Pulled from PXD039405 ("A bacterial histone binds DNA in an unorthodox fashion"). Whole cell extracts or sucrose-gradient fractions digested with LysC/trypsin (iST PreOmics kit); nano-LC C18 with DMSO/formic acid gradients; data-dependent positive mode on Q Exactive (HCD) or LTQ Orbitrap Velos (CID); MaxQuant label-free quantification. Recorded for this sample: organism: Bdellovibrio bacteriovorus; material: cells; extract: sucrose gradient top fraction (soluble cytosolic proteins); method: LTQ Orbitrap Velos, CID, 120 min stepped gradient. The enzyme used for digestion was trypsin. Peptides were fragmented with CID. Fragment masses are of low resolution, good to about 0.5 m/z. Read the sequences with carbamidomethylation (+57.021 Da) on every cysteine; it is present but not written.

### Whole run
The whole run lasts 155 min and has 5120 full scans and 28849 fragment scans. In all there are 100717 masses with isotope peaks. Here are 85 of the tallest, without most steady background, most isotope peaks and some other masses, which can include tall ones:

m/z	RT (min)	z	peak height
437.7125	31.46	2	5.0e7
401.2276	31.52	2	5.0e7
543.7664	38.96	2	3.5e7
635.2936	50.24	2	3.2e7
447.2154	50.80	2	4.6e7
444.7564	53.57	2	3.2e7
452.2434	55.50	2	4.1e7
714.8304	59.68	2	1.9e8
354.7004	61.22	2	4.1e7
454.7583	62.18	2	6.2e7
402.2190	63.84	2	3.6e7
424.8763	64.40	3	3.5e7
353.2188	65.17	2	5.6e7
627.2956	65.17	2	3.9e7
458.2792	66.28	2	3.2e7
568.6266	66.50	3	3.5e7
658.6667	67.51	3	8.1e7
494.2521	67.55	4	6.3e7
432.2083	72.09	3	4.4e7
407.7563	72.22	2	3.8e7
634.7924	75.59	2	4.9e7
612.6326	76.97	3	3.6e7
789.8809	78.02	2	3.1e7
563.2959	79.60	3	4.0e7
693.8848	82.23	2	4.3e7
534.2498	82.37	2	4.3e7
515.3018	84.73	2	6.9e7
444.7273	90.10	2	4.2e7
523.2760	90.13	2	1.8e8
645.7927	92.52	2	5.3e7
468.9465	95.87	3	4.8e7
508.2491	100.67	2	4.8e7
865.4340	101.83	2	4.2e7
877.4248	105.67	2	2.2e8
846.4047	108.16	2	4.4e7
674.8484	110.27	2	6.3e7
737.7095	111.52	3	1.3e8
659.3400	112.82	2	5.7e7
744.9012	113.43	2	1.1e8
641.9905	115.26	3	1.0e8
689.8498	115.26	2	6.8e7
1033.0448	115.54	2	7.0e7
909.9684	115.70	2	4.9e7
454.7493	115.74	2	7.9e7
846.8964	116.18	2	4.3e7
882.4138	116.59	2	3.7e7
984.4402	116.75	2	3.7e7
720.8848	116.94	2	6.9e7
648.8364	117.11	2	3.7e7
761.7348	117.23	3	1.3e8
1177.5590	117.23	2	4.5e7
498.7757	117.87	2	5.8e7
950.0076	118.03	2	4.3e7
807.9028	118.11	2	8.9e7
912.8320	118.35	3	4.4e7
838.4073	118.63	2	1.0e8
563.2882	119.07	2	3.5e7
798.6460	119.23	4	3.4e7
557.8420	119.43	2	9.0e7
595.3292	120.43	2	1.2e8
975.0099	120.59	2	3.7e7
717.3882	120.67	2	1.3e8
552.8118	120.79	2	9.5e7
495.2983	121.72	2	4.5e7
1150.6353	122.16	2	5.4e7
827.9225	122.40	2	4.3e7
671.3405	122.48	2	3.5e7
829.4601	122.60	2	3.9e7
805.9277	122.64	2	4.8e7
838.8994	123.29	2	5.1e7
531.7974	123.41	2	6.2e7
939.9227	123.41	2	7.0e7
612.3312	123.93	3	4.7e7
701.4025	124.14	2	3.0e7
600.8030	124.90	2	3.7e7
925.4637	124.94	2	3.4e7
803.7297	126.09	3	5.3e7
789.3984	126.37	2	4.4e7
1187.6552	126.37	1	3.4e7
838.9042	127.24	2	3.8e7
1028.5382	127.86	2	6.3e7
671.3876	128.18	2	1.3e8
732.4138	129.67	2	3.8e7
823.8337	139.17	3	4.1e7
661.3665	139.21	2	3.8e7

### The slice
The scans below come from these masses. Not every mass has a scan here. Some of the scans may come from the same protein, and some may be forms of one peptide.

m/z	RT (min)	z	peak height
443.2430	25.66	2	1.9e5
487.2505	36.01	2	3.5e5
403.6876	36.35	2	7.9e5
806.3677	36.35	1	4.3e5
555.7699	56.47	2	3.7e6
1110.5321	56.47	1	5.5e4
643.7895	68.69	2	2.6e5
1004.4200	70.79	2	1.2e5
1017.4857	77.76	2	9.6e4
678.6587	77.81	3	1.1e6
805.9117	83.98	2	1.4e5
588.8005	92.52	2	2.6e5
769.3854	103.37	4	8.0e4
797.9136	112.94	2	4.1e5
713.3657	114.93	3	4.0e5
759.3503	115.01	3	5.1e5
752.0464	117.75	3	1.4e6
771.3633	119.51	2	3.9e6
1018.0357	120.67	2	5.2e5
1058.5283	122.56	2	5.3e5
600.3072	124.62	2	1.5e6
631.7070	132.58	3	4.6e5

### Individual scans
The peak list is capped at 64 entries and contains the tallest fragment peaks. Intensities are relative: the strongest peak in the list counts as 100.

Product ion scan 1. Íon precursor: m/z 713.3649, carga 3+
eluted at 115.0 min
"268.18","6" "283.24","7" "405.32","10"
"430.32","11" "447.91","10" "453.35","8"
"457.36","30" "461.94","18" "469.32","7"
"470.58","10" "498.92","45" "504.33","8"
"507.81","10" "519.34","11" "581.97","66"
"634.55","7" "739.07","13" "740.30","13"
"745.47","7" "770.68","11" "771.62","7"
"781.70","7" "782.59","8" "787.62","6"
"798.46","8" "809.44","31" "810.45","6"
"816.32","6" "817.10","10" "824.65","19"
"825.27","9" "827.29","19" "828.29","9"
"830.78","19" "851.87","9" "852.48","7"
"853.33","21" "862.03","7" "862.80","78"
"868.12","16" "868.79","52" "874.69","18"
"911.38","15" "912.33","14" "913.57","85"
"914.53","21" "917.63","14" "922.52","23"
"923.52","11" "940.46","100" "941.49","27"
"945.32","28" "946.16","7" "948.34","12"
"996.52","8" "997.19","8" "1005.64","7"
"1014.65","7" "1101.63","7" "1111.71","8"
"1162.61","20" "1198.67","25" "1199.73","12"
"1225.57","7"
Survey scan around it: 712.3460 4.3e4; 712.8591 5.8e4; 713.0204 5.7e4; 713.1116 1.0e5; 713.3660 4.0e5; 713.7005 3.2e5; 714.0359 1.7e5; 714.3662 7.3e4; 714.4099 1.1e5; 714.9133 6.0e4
Top hit: M(+15.99)HLDNISLPSTPEGALEAVK, very likely
From: Rhodanese domain-containing protein (Bd0460, Q6MQK6)
Identified fragments: 816.32 y8, 913.57 y9, 457.36 y9 2+, 1014.65 y10, 507.81 y10 2+, 1101.63 y11, 1198.67 y12, 740.30 b6, 827.29 b7, 940.46 b8, 519.34 b9 2+, 1225.57 b11, 911.38 b17 2+, 798.46 y8-H2O, 498.92 y10-H2O 2+, 862.03 y17-H2O 2+, 809.44 b7-H2O, 922.52 b8-H2O, 828.29 b7 isotope, 914.53 y9 isotope, 923.52 b8-H2O isotope, 941.49 b8 isotope, 1199.73 y12 isotope

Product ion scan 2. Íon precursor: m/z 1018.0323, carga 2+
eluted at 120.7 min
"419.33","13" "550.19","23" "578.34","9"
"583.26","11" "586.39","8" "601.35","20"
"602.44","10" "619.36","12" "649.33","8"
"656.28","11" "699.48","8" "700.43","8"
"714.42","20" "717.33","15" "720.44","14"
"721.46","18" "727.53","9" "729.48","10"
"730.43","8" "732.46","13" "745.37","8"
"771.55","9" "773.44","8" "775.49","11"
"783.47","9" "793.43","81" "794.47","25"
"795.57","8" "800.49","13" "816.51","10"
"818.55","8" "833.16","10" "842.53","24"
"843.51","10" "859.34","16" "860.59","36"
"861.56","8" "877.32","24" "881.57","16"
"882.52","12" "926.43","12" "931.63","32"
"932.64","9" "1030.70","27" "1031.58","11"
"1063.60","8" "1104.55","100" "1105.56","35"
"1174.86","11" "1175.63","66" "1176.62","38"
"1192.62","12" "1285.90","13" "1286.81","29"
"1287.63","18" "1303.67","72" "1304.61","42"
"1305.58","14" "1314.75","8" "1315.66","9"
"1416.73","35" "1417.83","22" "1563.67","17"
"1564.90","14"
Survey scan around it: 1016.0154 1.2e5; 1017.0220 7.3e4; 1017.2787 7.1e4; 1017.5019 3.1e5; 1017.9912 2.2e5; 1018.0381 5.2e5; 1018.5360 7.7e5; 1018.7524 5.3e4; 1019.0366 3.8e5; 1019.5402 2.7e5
Top hit: LTSGLFIQAVPDGSVMSANK, near certain
From: Chemotaxis protein MotB (B9G79_03135, A0A1Z3N583)
Identified fragments: 419.33 y4, 550.19 y5, 649.33 y6, 793.43 y8, 1104.55 y11, 1175.63 y12, 1303.67 y13, 1416.73 y14, 1563.67 y15, 619.36 b6, 732.46 b7, 860.59 b8, 931.63 b9, 1030.70 b10, 775.49 y8-H2O, 773.44 y15-H2O 2+, 601.35 b6-H2O, 714.42 b7-H2O, 842.53 b8-H2O, 602.44 b6-H2O isotope, 794.47 y8 isotope, 861.56 b8 isotope, 932.64 b9 isotope, 1031.58 b10 isotope, 1105.56 y11 isotope, 1176.62 y12 isotope, 1304.61 y13 isotope, 1417.83 y14 isotope

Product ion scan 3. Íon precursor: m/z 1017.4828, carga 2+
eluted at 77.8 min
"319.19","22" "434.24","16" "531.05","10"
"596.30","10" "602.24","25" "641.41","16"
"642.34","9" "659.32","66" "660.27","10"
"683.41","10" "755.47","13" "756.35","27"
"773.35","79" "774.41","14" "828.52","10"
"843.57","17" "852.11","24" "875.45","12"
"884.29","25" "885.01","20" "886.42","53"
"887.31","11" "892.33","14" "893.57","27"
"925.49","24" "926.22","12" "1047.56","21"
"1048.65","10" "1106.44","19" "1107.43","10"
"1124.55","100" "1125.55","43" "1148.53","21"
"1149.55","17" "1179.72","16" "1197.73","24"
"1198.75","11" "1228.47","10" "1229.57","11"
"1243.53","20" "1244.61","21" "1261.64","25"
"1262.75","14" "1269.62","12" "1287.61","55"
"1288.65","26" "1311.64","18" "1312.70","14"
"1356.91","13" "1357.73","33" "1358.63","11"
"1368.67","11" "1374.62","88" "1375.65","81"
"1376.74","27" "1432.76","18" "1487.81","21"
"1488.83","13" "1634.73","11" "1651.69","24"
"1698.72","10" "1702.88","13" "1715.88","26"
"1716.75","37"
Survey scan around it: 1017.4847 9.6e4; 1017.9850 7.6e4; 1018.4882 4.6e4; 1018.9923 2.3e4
Top hit: ALM(+15.99)TNLSYHTLNGPADGDK, near certain
From: Porin (Bd0459, Q6MQK7)
Identified fragments: 319.19 y3, 434.24 y4, 602.24 y6, 659.32 y7, 773.35 y8, 886.42 y9, 1124.55 y11, 1287.61 y12, 1374.62 y13, 1487.81 y14, 1702.88 y16, 852.11 y16 2+, 925.49 y17 2+, 1047.56 b9, 1148.53 b10, 1261.64 b11, 1432.76 b13, 1715.88 b16, 756.35 y8-NH3, 1269.62 y12-H2O, 1243.53 b11-H2O, 1244.61 b11-NH3, 1357.73 b12-H2O, 1698.72 b16-NH3, 774.41 y8 isotope, 887.31 y9 isotope, 1048.65 b9 isotope, 1125.55 y11 isotope, 1149.55 b10 isotope, 1262.75 b11 isotope, 1288.65 y12 isotope, 1488.83 y14 isotope

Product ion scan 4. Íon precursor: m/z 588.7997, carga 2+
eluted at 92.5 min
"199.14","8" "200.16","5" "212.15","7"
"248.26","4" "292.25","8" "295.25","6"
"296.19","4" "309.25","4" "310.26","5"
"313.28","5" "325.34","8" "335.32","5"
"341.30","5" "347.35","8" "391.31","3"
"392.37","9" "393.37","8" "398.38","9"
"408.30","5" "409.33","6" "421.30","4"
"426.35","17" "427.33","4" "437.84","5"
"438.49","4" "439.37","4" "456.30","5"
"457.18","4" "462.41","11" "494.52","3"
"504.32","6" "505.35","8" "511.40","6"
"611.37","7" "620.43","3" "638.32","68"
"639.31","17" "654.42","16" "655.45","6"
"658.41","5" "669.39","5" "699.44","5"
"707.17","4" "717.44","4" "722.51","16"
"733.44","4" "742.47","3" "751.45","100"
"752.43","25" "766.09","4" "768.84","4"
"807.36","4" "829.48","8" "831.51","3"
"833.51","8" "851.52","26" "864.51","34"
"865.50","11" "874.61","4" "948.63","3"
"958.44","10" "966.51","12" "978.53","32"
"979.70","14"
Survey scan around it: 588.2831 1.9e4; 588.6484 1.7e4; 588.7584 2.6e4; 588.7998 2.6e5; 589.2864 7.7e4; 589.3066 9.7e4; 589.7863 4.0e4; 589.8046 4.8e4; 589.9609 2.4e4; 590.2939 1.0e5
Top hit: TPNLLDMGSTK, near certain
From: Chemotaxis protein MotB (B9G79_03135, A0A1Z3N583)
Identified fragments: 248.26 y2, 335.32 y3, 392.37 y4, 638.32 y6, 751.45 y7, 864.51 y8, 978.53 y9, 199.14 b2, 313.28 b3, 426.35 b4, 654.42 b6, 505.35 y5-H2O, 733.44 y7-H2O, 295.25 b3-H2O, 408.30 b4-H2O, 409.33 b4-NH3, 398.38 a4, 511.40 a5, 427.33 b4 isotope, 639.31 y6 isotope, 655.45 b6 isotope, 752.43 y7 isotope, 865.50 y8 isotope, 979.70 y9 isotope

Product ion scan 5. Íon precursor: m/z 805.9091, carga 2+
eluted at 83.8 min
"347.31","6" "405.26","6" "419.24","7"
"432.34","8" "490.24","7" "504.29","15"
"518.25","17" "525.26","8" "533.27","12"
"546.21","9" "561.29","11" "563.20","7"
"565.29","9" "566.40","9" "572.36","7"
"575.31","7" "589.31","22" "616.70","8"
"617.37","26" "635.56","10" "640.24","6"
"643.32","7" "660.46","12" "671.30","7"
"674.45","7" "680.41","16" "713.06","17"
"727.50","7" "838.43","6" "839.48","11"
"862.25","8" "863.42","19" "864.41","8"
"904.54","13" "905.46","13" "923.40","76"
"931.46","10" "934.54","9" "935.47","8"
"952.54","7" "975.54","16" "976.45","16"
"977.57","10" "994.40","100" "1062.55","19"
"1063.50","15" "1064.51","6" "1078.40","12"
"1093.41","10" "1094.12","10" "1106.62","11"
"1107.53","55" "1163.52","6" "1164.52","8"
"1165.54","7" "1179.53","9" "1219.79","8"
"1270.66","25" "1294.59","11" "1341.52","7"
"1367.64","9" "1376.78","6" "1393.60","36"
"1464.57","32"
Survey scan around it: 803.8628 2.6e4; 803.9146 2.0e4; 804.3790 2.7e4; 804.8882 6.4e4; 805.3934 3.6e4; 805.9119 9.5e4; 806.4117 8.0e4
Top hit: VVAAYLADQM(+15.99)TDVAK, near certain
From: Chemotaxis protein MotB (B9G79_03135, A0A1Z3N583)
Identified fragments: 432.34 y4, 533.27 y5, 680.41 y6, 923.40 y8, 994.40 y9, 1107.53 y10, 1270.66 y11, 1341.52 y12, 504.29 b5, 617.37 b6, 931.46 b9, 1078.40 b10, 1179.53 b11, 1294.59 b12, 1393.60 b13, 1464.57 b14, 976.45 y9-H2O, 589.31 a6, 977.57 y9-H2O isotope

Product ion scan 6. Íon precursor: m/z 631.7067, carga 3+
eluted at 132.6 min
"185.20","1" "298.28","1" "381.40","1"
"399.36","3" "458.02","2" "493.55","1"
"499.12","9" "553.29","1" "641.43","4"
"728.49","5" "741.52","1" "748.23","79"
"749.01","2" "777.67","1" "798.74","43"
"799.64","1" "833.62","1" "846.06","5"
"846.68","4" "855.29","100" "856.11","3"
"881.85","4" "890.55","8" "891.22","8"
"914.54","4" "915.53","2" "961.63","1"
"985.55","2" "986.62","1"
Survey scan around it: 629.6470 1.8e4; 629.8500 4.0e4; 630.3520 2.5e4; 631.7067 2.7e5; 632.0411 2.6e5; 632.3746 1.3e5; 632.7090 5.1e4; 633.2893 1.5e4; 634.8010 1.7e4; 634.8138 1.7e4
Top hit: LALTPVLSLAWSPFLHK, near certain
From: Alpha/beta hydrolase (Bd0393, Q6MQR7)
Identified fragments: 641.43 y5, 728.49 y6, 914.54 y7, 458.02 y7 2+, 985.55 y8, 748.23 y13 2+, 499.12 y13 3+, 798.74 y14 2+, 855.29 y15 2+, 890.55 y16 2+, 185.20 b2, 298.28 b3, 399.36 b4, 846.06 y15-H2O 2+, 915.53 y7 isotope, 986.62 y8 isotope

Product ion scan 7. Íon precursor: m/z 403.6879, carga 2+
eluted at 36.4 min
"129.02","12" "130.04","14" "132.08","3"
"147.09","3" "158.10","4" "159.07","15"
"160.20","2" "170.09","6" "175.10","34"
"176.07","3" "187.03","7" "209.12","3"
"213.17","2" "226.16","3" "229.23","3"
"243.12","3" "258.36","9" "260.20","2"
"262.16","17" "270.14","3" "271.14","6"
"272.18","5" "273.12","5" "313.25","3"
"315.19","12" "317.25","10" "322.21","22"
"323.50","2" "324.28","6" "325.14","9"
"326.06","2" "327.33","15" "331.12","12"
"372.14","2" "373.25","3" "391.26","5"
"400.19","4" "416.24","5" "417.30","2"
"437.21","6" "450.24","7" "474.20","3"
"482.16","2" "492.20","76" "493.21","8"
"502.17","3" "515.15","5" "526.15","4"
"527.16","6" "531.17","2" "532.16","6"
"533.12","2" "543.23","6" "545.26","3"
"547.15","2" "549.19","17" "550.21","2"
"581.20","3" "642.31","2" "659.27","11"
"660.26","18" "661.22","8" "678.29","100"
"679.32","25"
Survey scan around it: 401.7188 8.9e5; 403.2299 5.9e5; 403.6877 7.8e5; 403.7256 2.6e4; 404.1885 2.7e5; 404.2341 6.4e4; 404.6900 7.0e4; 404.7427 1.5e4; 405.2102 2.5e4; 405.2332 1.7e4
Top hit: GAWTEDK, near certain
From: Porin (Bd0459, Q6MQK7)
Identified fragments: 147.09 y1, 262.16 y2, 391.26 y3, 492.20 y4, 678.29 y5, 129.02 b2, 315.19 b3, 416.24 b4, 545.26 b5, 660.26 b6, 130.04 y1-NH3, 373.25 y3-H2O, 474.20 y4-H2O, 527.16 b5-H2O, 642.31 b6-H2O, 159.07 imm. W, 417.30 b4 isotope, 493.21 y4 isotope, 661.22 b6 isotope, 679.32 y5 isotope

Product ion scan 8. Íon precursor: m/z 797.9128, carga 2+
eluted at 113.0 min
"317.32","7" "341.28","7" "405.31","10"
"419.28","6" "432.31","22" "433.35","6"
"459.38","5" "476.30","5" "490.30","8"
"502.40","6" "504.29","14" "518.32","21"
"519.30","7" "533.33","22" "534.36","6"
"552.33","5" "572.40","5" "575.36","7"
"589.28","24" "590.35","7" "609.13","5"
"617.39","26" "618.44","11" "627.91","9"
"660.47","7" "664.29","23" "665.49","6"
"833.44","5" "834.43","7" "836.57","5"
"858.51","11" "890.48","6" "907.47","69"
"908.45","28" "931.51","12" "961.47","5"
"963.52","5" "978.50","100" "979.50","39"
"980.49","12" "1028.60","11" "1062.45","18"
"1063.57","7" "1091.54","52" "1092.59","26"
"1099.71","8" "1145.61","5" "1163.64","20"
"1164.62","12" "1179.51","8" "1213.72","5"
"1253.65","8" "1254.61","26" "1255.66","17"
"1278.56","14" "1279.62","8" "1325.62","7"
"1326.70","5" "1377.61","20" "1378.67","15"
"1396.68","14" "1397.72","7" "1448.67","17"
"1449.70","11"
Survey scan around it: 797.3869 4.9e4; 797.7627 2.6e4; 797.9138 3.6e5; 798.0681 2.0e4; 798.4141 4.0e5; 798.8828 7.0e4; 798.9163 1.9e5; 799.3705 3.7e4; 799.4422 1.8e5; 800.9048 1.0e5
Relative to scan 5, the neutral mass is about 15.99 Da lighter. Recurring here: scan 5's b5, b6, b9, y4 and y5. Moved by the same mass: that scan's b10 to 1062.45, b11 to 1163.64, b12 to 1278.56, b13 to 1377.61, b14 to 1448.67.
Top hit: VVAAYLADQMTDVAK, near certain
From: Chemotaxis protein MotB (B9G79_03135, A0A1Z3N583)
Identified fragments: 317.32 y3, 432.31 y4, 533.33 y5, 664.29 y6, 907.47 y8, 978.50 y9, 1091.54 y10, 1254.61 y11, 627.91 y11 2+, 1325.62 y12, 1396.68 y13, 341.28 b4, 504.29 b5, 617.39 b6, 931.51 b9, 1062.45 b10, 1163.64 b11, 1278.56 b12, 1377.61 b13, 1448.67 b14, 890.48 y8-NH3, 961.47 y9-NH3, 1145.61 b11-H2O, 476.30 a5, 589.28 a6, 660.47 a7, 433.35 y4 isotope, 534.36 y5 isotope, 618.44 b6 isotope, 665.49 y6 isotope, 908.45 y8 isotope, 979.50 y9 isotope, 1063.57 b10 isotope, 1092.59 y10 isotope, 1164.62 b11 isotope, 1255.66 y11 isotope, 1279.62 b12 isotope, 1326.70 y12 isotope, 1397.72 y13 isotope, 1449.70 b14 isotope

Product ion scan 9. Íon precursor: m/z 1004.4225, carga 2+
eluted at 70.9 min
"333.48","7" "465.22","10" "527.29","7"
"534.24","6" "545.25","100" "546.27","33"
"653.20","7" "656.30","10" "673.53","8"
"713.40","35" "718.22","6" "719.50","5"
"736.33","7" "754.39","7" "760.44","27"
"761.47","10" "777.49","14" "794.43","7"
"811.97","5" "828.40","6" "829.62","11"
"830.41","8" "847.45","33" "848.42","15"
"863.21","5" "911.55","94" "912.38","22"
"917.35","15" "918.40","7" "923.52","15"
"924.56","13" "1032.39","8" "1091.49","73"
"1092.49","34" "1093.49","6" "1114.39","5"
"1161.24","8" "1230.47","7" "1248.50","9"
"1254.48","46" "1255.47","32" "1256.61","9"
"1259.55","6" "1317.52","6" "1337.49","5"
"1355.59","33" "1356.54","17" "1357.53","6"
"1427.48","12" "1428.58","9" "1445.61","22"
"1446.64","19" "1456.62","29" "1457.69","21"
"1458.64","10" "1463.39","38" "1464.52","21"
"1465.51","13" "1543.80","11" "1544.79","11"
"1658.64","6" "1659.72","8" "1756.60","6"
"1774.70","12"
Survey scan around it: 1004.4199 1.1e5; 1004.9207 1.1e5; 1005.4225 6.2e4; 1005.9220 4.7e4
Top hit: ADYN(+0.98)STTYDESSQPDVSK, very likely
From: Porin (Bd0459, Q6MQK7)
Identified fragments: 545.25 y5, 673.53 y6, 760.44 y7, 847.45 y8, 1091.49 y10, 1254.48 y11, 1355.59 y12, 1456.62 y13, 1543.80 y14, 911.55 y16 2+, 465.22 b4, 653.20 b6, 754.39 b7, 917.35 b8, 1032.39 b9, 1248.50 b11, 1463.39 b13, 1774.70 b16, 527.29 y5-H2O, 656.30 y6-NH3, 1337.49 y12-H2O, 534.24 b5-H2O, 736.33 b7-H2O, 1230.47 b11-H2O, 1317.52 b12-H2O, 1445.61 b13-H2O, 1756.60 b16-H2O, 546.27 y5 isotope, 761.47 y7 isotope, 848.42 y8 isotope, 918.40 b8 isotope, 1092.49 y10 isotope, 1255.47 y11 isotope, 1356.54 y12 isotope, 1446.64 b13-H2O isotope, 1457.69 y13 isotope, 1464.52 b13 isotope, 1544.79 y14 isotope

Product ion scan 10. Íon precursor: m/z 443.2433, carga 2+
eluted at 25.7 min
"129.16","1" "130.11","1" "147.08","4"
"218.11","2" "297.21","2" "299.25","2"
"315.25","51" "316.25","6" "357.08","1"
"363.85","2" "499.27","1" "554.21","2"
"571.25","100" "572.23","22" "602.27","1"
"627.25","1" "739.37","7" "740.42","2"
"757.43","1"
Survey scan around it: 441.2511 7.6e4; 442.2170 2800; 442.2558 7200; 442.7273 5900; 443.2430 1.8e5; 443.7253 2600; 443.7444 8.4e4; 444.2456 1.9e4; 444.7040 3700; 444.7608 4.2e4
Top hit: RGEIDPAK, very likely
From: Chemotaxis protein MotB (B9G79_03135, A0A1Z3N583)
Identified fragments: 147.08 y1, 218.11 y2, 571.25 b5, 739.37 b7, 297.21 y3-H2O, 554.21 b5-NH3, 315.25 y3 or a3, 572.23 b5 isotope, 740.42 b7 isotope

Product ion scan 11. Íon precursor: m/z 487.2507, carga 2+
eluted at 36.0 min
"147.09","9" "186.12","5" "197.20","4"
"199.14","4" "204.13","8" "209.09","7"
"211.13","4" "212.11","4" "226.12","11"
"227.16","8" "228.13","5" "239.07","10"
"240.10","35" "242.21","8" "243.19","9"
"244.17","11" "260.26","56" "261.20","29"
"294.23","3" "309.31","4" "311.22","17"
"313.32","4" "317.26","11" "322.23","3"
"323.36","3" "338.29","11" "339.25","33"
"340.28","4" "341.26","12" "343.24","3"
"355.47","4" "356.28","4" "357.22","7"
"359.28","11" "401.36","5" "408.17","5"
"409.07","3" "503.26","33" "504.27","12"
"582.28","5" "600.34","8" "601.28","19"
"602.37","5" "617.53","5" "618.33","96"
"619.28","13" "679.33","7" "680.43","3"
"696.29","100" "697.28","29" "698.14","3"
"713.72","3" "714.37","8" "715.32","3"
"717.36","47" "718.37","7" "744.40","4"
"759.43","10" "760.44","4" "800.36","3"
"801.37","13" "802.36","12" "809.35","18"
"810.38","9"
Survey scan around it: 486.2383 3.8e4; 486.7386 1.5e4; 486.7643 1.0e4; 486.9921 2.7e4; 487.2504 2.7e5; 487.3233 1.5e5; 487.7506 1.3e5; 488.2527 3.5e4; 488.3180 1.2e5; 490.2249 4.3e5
Top hit: QQVDQDLK, very likely
From: Chemotaxis protein MotB (B9G79_03135, A0A1Z3N583)
Identified fragments: 147.09 y1, 260.26 y2, 503.26 y4, 618.33 y5, 717.36 y6, 359.28 y6 2+, 714.37 b6, 242.21 y2-H2O, 357.22 y3-H2O, 600.34 y5-H2O, 601.28 y5-NH3, 239.07 b2-H2O, 240.10 b2-NH3, 338.29 b3-H2O, 339.25 b3-NH3, 582.28 b5-NH3, 696.29 b6-H2O, 809.35 b7-H2O, 243.19 y2-NH3 or y4-H2O 2+, 504.27 y4 isotope, 602.37 y5-NH3 isotope, 619.28 y5 isotope, 715.32 b6 isotope, 718.37 y6 isotope

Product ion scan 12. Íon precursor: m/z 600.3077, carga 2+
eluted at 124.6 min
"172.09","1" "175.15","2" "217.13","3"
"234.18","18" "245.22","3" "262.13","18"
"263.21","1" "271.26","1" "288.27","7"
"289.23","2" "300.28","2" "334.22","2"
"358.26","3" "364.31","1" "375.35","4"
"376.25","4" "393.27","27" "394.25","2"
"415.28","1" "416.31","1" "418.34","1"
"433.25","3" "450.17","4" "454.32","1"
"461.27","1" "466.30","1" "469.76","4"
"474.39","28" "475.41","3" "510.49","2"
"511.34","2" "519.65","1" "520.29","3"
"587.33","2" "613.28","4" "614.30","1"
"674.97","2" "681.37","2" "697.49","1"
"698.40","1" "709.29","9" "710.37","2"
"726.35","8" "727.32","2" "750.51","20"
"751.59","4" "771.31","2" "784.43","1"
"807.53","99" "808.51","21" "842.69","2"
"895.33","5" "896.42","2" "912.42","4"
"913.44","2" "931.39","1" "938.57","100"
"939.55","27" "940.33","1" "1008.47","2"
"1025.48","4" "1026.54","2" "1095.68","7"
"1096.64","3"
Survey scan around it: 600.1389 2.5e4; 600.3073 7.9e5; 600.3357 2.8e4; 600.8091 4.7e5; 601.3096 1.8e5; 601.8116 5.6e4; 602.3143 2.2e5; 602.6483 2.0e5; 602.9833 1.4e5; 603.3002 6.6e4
Top hit: NFMGYLWIR, near certain
From: Glycine cleavage system protein H homologue (gcvH, Q6MR34)
Identified fragments: 288.27 y2, 474.39 y3, 750.51 y5, 807.53 y6, 938.57 y7, 469.76 y7 2+, 262.13 b2, 393.27 b3, 450.17 b4, 613.28 b5, 726.35 b6, 912.42 b7, 1025.48 b8, 245.22 b2-NH3, 433.25 b4-NH3, 709.29 b6-NH3, 895.33 b7-NH3, 1008.47 b8-NH3, 234.18 a2, 394.25 b3 isotope, 475.41 y3 isotope, 614.30 b5 isotope, 710.37 b6-NH3 isotope, 727.32 b6 isotope, 751.59 y5 isotope, 808.51 y6 isotope, 896.42 b7-NH3 isotope, 913.44 b7 isotope, 939.55 y7 isotope, 1026.54 b8 isotope

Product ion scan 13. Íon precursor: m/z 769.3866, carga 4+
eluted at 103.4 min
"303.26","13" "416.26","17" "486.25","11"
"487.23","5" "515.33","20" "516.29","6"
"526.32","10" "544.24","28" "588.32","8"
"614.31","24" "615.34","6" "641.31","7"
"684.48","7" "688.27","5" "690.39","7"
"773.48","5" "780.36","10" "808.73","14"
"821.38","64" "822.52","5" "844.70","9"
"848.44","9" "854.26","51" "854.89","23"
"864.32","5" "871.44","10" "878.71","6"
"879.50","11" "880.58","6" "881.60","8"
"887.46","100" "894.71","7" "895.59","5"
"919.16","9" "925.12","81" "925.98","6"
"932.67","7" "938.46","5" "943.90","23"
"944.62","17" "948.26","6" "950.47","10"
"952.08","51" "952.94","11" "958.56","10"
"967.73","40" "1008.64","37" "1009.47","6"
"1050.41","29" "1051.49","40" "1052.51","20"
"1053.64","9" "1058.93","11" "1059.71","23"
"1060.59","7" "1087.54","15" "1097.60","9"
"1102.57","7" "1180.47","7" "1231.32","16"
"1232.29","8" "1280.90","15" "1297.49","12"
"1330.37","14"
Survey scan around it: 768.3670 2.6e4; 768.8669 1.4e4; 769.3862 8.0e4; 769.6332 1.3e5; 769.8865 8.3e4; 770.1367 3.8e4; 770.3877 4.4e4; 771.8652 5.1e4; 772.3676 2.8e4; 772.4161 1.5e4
Top hit: YHLAYANVKEEPEAGDDITSQEVVLGAR, near certain
From: Porin (Bd0459, Q6MQK7)
Identified fragments: 303.26 y3, 416.26 y4, 515.33 y5, 614.31 y6, 871.44 y8, 958.56 y9, 1059.71 y10, 864.32 y24 3+, 932.67 b8, 808.73 b14 2+, 894.71 b16 2+, 952.08 b17 2+, 1008.64 b18 2+, 1058.93 b19 2+, 1102.57 b20 2+, 1231.32 b22 2+, 1280.90 b23 2+, 854.26 b23 3+, 1330.37 b24 2+, 887.46 b24 3+, 925.12 b25 3+, 967.73 b27 3+, 821.38 b22 3+ or y16-H2O 2+, 943.90 y18 2+ or b26 3+, 516.29 y5 isotope, 615.34 y6 isotope

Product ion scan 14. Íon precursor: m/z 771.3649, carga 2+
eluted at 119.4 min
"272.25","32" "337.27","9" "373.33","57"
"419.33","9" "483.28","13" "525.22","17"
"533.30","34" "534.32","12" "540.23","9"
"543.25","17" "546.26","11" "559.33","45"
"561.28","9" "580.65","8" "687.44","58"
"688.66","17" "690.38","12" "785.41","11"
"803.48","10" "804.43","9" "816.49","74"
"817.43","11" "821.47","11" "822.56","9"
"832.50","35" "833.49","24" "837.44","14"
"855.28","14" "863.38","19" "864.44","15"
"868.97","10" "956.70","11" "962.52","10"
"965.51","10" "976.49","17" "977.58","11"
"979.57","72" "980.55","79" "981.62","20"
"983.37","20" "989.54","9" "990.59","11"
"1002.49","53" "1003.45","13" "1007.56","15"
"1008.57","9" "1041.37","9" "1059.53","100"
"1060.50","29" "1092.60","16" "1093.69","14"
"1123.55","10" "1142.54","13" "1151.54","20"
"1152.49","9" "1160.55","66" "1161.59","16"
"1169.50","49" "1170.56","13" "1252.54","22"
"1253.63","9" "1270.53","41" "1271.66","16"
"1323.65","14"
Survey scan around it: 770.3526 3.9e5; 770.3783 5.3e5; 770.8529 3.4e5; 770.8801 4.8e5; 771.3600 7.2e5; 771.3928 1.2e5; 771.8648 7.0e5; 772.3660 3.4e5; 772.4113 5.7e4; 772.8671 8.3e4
Top hit: FAYTGWEQWTPR, near certain
From: Porin (Bd0459, Q6MQK7)
Identified fragments: 272.25 y2, 373.33 y3, 559.33 y4, 687.44 y5, 816.49 y6, 1002.49 y7, 1059.53 y8, 1160.55 y9, 1323.65 y10, 483.28 b4, 540.23 b5, 855.28 b7, 983.37 b8, 1169.50 b9, 1270.53 b10, 1142.54 y9-H2O, 837.44 b7-H2O, 965.51 b8-H2O, 1151.54 b9-H2O, 1252.54 b10-H2O, 817.43 y6 isotope, 1003.45 y7 isotope, 1060.50 y8 isotope, 1161.59 y9 isotope, 1170.56 b9 isotope, 1253.63 b10-H2O isotope, 1271.66 b10 isotope

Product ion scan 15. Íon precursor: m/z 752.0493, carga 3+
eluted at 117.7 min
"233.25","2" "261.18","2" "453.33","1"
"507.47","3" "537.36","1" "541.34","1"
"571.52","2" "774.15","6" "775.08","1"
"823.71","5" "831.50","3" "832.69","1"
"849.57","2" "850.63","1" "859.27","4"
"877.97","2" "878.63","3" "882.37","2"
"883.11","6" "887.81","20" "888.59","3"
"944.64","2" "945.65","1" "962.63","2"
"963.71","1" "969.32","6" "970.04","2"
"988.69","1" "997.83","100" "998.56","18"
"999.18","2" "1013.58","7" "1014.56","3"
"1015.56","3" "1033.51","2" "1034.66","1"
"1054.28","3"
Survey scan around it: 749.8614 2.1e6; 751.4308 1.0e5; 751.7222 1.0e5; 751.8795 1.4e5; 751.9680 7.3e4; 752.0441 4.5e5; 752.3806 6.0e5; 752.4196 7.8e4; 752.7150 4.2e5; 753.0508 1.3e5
Top hit: FIGYGAVLEYKPYTDTNFR, near certain
From: Porin (Bd0459, Q6MQK7)
Identified fragments: 1013.58 y8, 507.47 y8 2+, 774.15 y12 2+, 823.71 y13 2+, 887.81 y15 2+, 969.32 y16 2+, 997.83 y17 2+, 1054.28 y18 2+, 878.63 y15-H2O 2+, 233.25 a2, 1014.56 y8 isotope

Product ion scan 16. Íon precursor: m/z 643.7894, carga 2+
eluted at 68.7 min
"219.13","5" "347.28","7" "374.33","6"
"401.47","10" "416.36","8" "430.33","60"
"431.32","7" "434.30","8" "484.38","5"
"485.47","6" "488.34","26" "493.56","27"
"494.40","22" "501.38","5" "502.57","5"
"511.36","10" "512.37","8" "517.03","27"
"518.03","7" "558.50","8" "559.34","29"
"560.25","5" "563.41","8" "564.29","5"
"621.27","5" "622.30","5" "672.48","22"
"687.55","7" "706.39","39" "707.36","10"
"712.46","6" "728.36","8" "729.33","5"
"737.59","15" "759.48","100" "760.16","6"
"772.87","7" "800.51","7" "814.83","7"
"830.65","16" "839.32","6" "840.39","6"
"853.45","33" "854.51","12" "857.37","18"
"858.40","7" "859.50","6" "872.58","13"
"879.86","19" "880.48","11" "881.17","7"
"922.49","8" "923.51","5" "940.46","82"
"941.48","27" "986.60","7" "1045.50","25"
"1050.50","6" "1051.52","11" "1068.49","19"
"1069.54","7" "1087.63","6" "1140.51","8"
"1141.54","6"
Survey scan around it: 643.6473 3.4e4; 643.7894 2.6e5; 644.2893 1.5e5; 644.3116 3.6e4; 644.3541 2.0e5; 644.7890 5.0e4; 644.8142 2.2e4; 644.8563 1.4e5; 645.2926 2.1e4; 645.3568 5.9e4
Top hit: AFQSFM(+15.99)EPADK, near certain
From: Chemotaxis protein MotB (B9G79_03135, A0A1Z3N583)
Identified fragments: 430.33 y4, 559.34 y5, 706.39 y6, 853.45 y7, 940.46 y8, 1068.49 y9, 219.13 b2, 347.28 b3, 434.30 b4, 728.36 b6, 857.37 b7, 1140.51 b10, 922.49 y8-H2O, 1050.50 y9-H2O, 1051.52 y9-NH3, 416.36 b4-H2O, 563.41 b5-H2O, 839.32 b7-H2O, 840.39 b7-NH3, 431.32 y4 isotope, 560.25 y5 isotope, 707.36 y6 isotope, 729.33 b6 isotope, 854.51 y7 isotope, 858.40 b7 isotope, 941.48 y8 isotope, 1069.54 y9 isotope, 1141.54 b10 isotope

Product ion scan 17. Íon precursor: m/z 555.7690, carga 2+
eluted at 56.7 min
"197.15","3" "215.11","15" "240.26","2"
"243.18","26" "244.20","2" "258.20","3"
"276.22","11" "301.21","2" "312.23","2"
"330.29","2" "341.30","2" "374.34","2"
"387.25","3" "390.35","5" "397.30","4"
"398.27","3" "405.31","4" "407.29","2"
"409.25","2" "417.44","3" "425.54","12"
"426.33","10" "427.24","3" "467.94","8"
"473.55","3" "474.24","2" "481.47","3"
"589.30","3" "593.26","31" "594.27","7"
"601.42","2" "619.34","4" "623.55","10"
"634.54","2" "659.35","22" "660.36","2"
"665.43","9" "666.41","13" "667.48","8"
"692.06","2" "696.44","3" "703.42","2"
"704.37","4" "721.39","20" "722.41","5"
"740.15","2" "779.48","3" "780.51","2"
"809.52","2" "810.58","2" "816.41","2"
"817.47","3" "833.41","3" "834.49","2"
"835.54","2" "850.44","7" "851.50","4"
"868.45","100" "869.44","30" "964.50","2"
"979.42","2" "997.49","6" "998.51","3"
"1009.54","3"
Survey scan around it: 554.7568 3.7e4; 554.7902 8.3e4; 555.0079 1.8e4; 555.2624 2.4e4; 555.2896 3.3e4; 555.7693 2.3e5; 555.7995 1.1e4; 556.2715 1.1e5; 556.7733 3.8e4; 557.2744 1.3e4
Top hit: LEFQTSEEK, near certain
From: Porin (Bd0459, Q6MQK7)
Identified fragments: 276.22 y2, 405.31 y3, 593.26 y5, 721.39 y6, 868.45 y7, 997.49 y8, 243.18 b2, 390.35 b3, 619.34 b5, 964.50 b8, 258.20 y2-H2O, 387.25 y3-H2O, 474.24 y4-H2O, 703.42 y6-H2O, 704.37 y6-NH3, 850.44 y7-H2O, 979.42 y8-H2O, 601.42 b5-H2O, 817.47 b7-H2O, 215.11 a2, 594.27 y5 isotope, 722.41 y6 isotope, 869.44 y7 isotope, 998.51 y8 isotope

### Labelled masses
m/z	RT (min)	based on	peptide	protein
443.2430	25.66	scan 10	RGEIDPAK	Chemotaxis protein MotB (A0A1Z3N583)
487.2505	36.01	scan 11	QQVDQDLK	Chemotaxis protein MotB (A0A1Z3N583)
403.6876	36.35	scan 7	GAWTEDK	Porin (Q6MQK7)
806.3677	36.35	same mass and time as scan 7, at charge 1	GAWTEDK	Porin (Q6MQK7)
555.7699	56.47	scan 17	LEFQTSEEK	Porin (Q6MQK7)
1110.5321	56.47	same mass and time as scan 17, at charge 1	LEFQTSEEK	Porin (Q6MQK7)
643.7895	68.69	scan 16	AFQSFM(+15.99)EPADK	Chemotaxis protein MotB (A0A1Z3N583)
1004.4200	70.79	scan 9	ADYN(+0.98)STTYDESSQPDVSK	Porin (Q6MQK7)
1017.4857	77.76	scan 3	ALM(+15.99)TNLSYHTLNGPADGDK	Porin (Q6MQK7)
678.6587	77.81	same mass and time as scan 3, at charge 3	ALM(+15.99)TNLSYHTLNGPADGDK	Porin (Q6MQK7)
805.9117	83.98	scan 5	VVAAYLADQM(+15.99)TDVAK	Chemotaxis protein MotB (A0A1Z3N583)
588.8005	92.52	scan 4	TPNLLDMGSTK	Chemotaxis protein MotB (A0A1Z3N583)
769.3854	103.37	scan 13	YHLAYANVKEEPEAGDDITSQEVVLGAR	Porin (Q6MQK7)
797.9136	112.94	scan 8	VVAAYLADQMTDVAK	Chemotaxis protein MotB (A0A1Z3N583)
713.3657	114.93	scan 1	M(+15.99)HLDNISLPSTPEGALEAVK	Rhodanese domain-containing protein (Q6MQK6)
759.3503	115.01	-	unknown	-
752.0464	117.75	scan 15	FIGYGAVLEYKPYTDTNFR	Porin (Q6MQK7)
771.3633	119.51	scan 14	FAYTGWEQWTPR	Porin (Q6MQK7)
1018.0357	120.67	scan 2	LTSGLFIQAVPDGSVMSANK	Chemotaxis protein MotB (A0A1Z3N583)
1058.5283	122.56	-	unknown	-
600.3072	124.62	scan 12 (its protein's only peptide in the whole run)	NFMGYLWIR	gcvH (rests on one peptide)
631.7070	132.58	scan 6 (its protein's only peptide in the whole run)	LALTPVLSLAWSPFLHK	Alpha/beta hydrolase (Q6MQR7) (rests on one peptide)

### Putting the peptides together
- Scans 2, 4, 5, 8, 10, 11 and 16: 6 peptides of Chemotaxis protein MotB (B9G79_03135, A0A1Z3N583). These scans cover residues 93-129, 180-199, 233-240 and 298-305 of its 318 residues.
- Scans 3, 7, 9, 13, 14, 15 and 17: 7 peptides of Porin (Bd0459, Q6MQK7). These scans cover residues 29-46, 195-220, 263-283 and 294-340 of its 347 residues.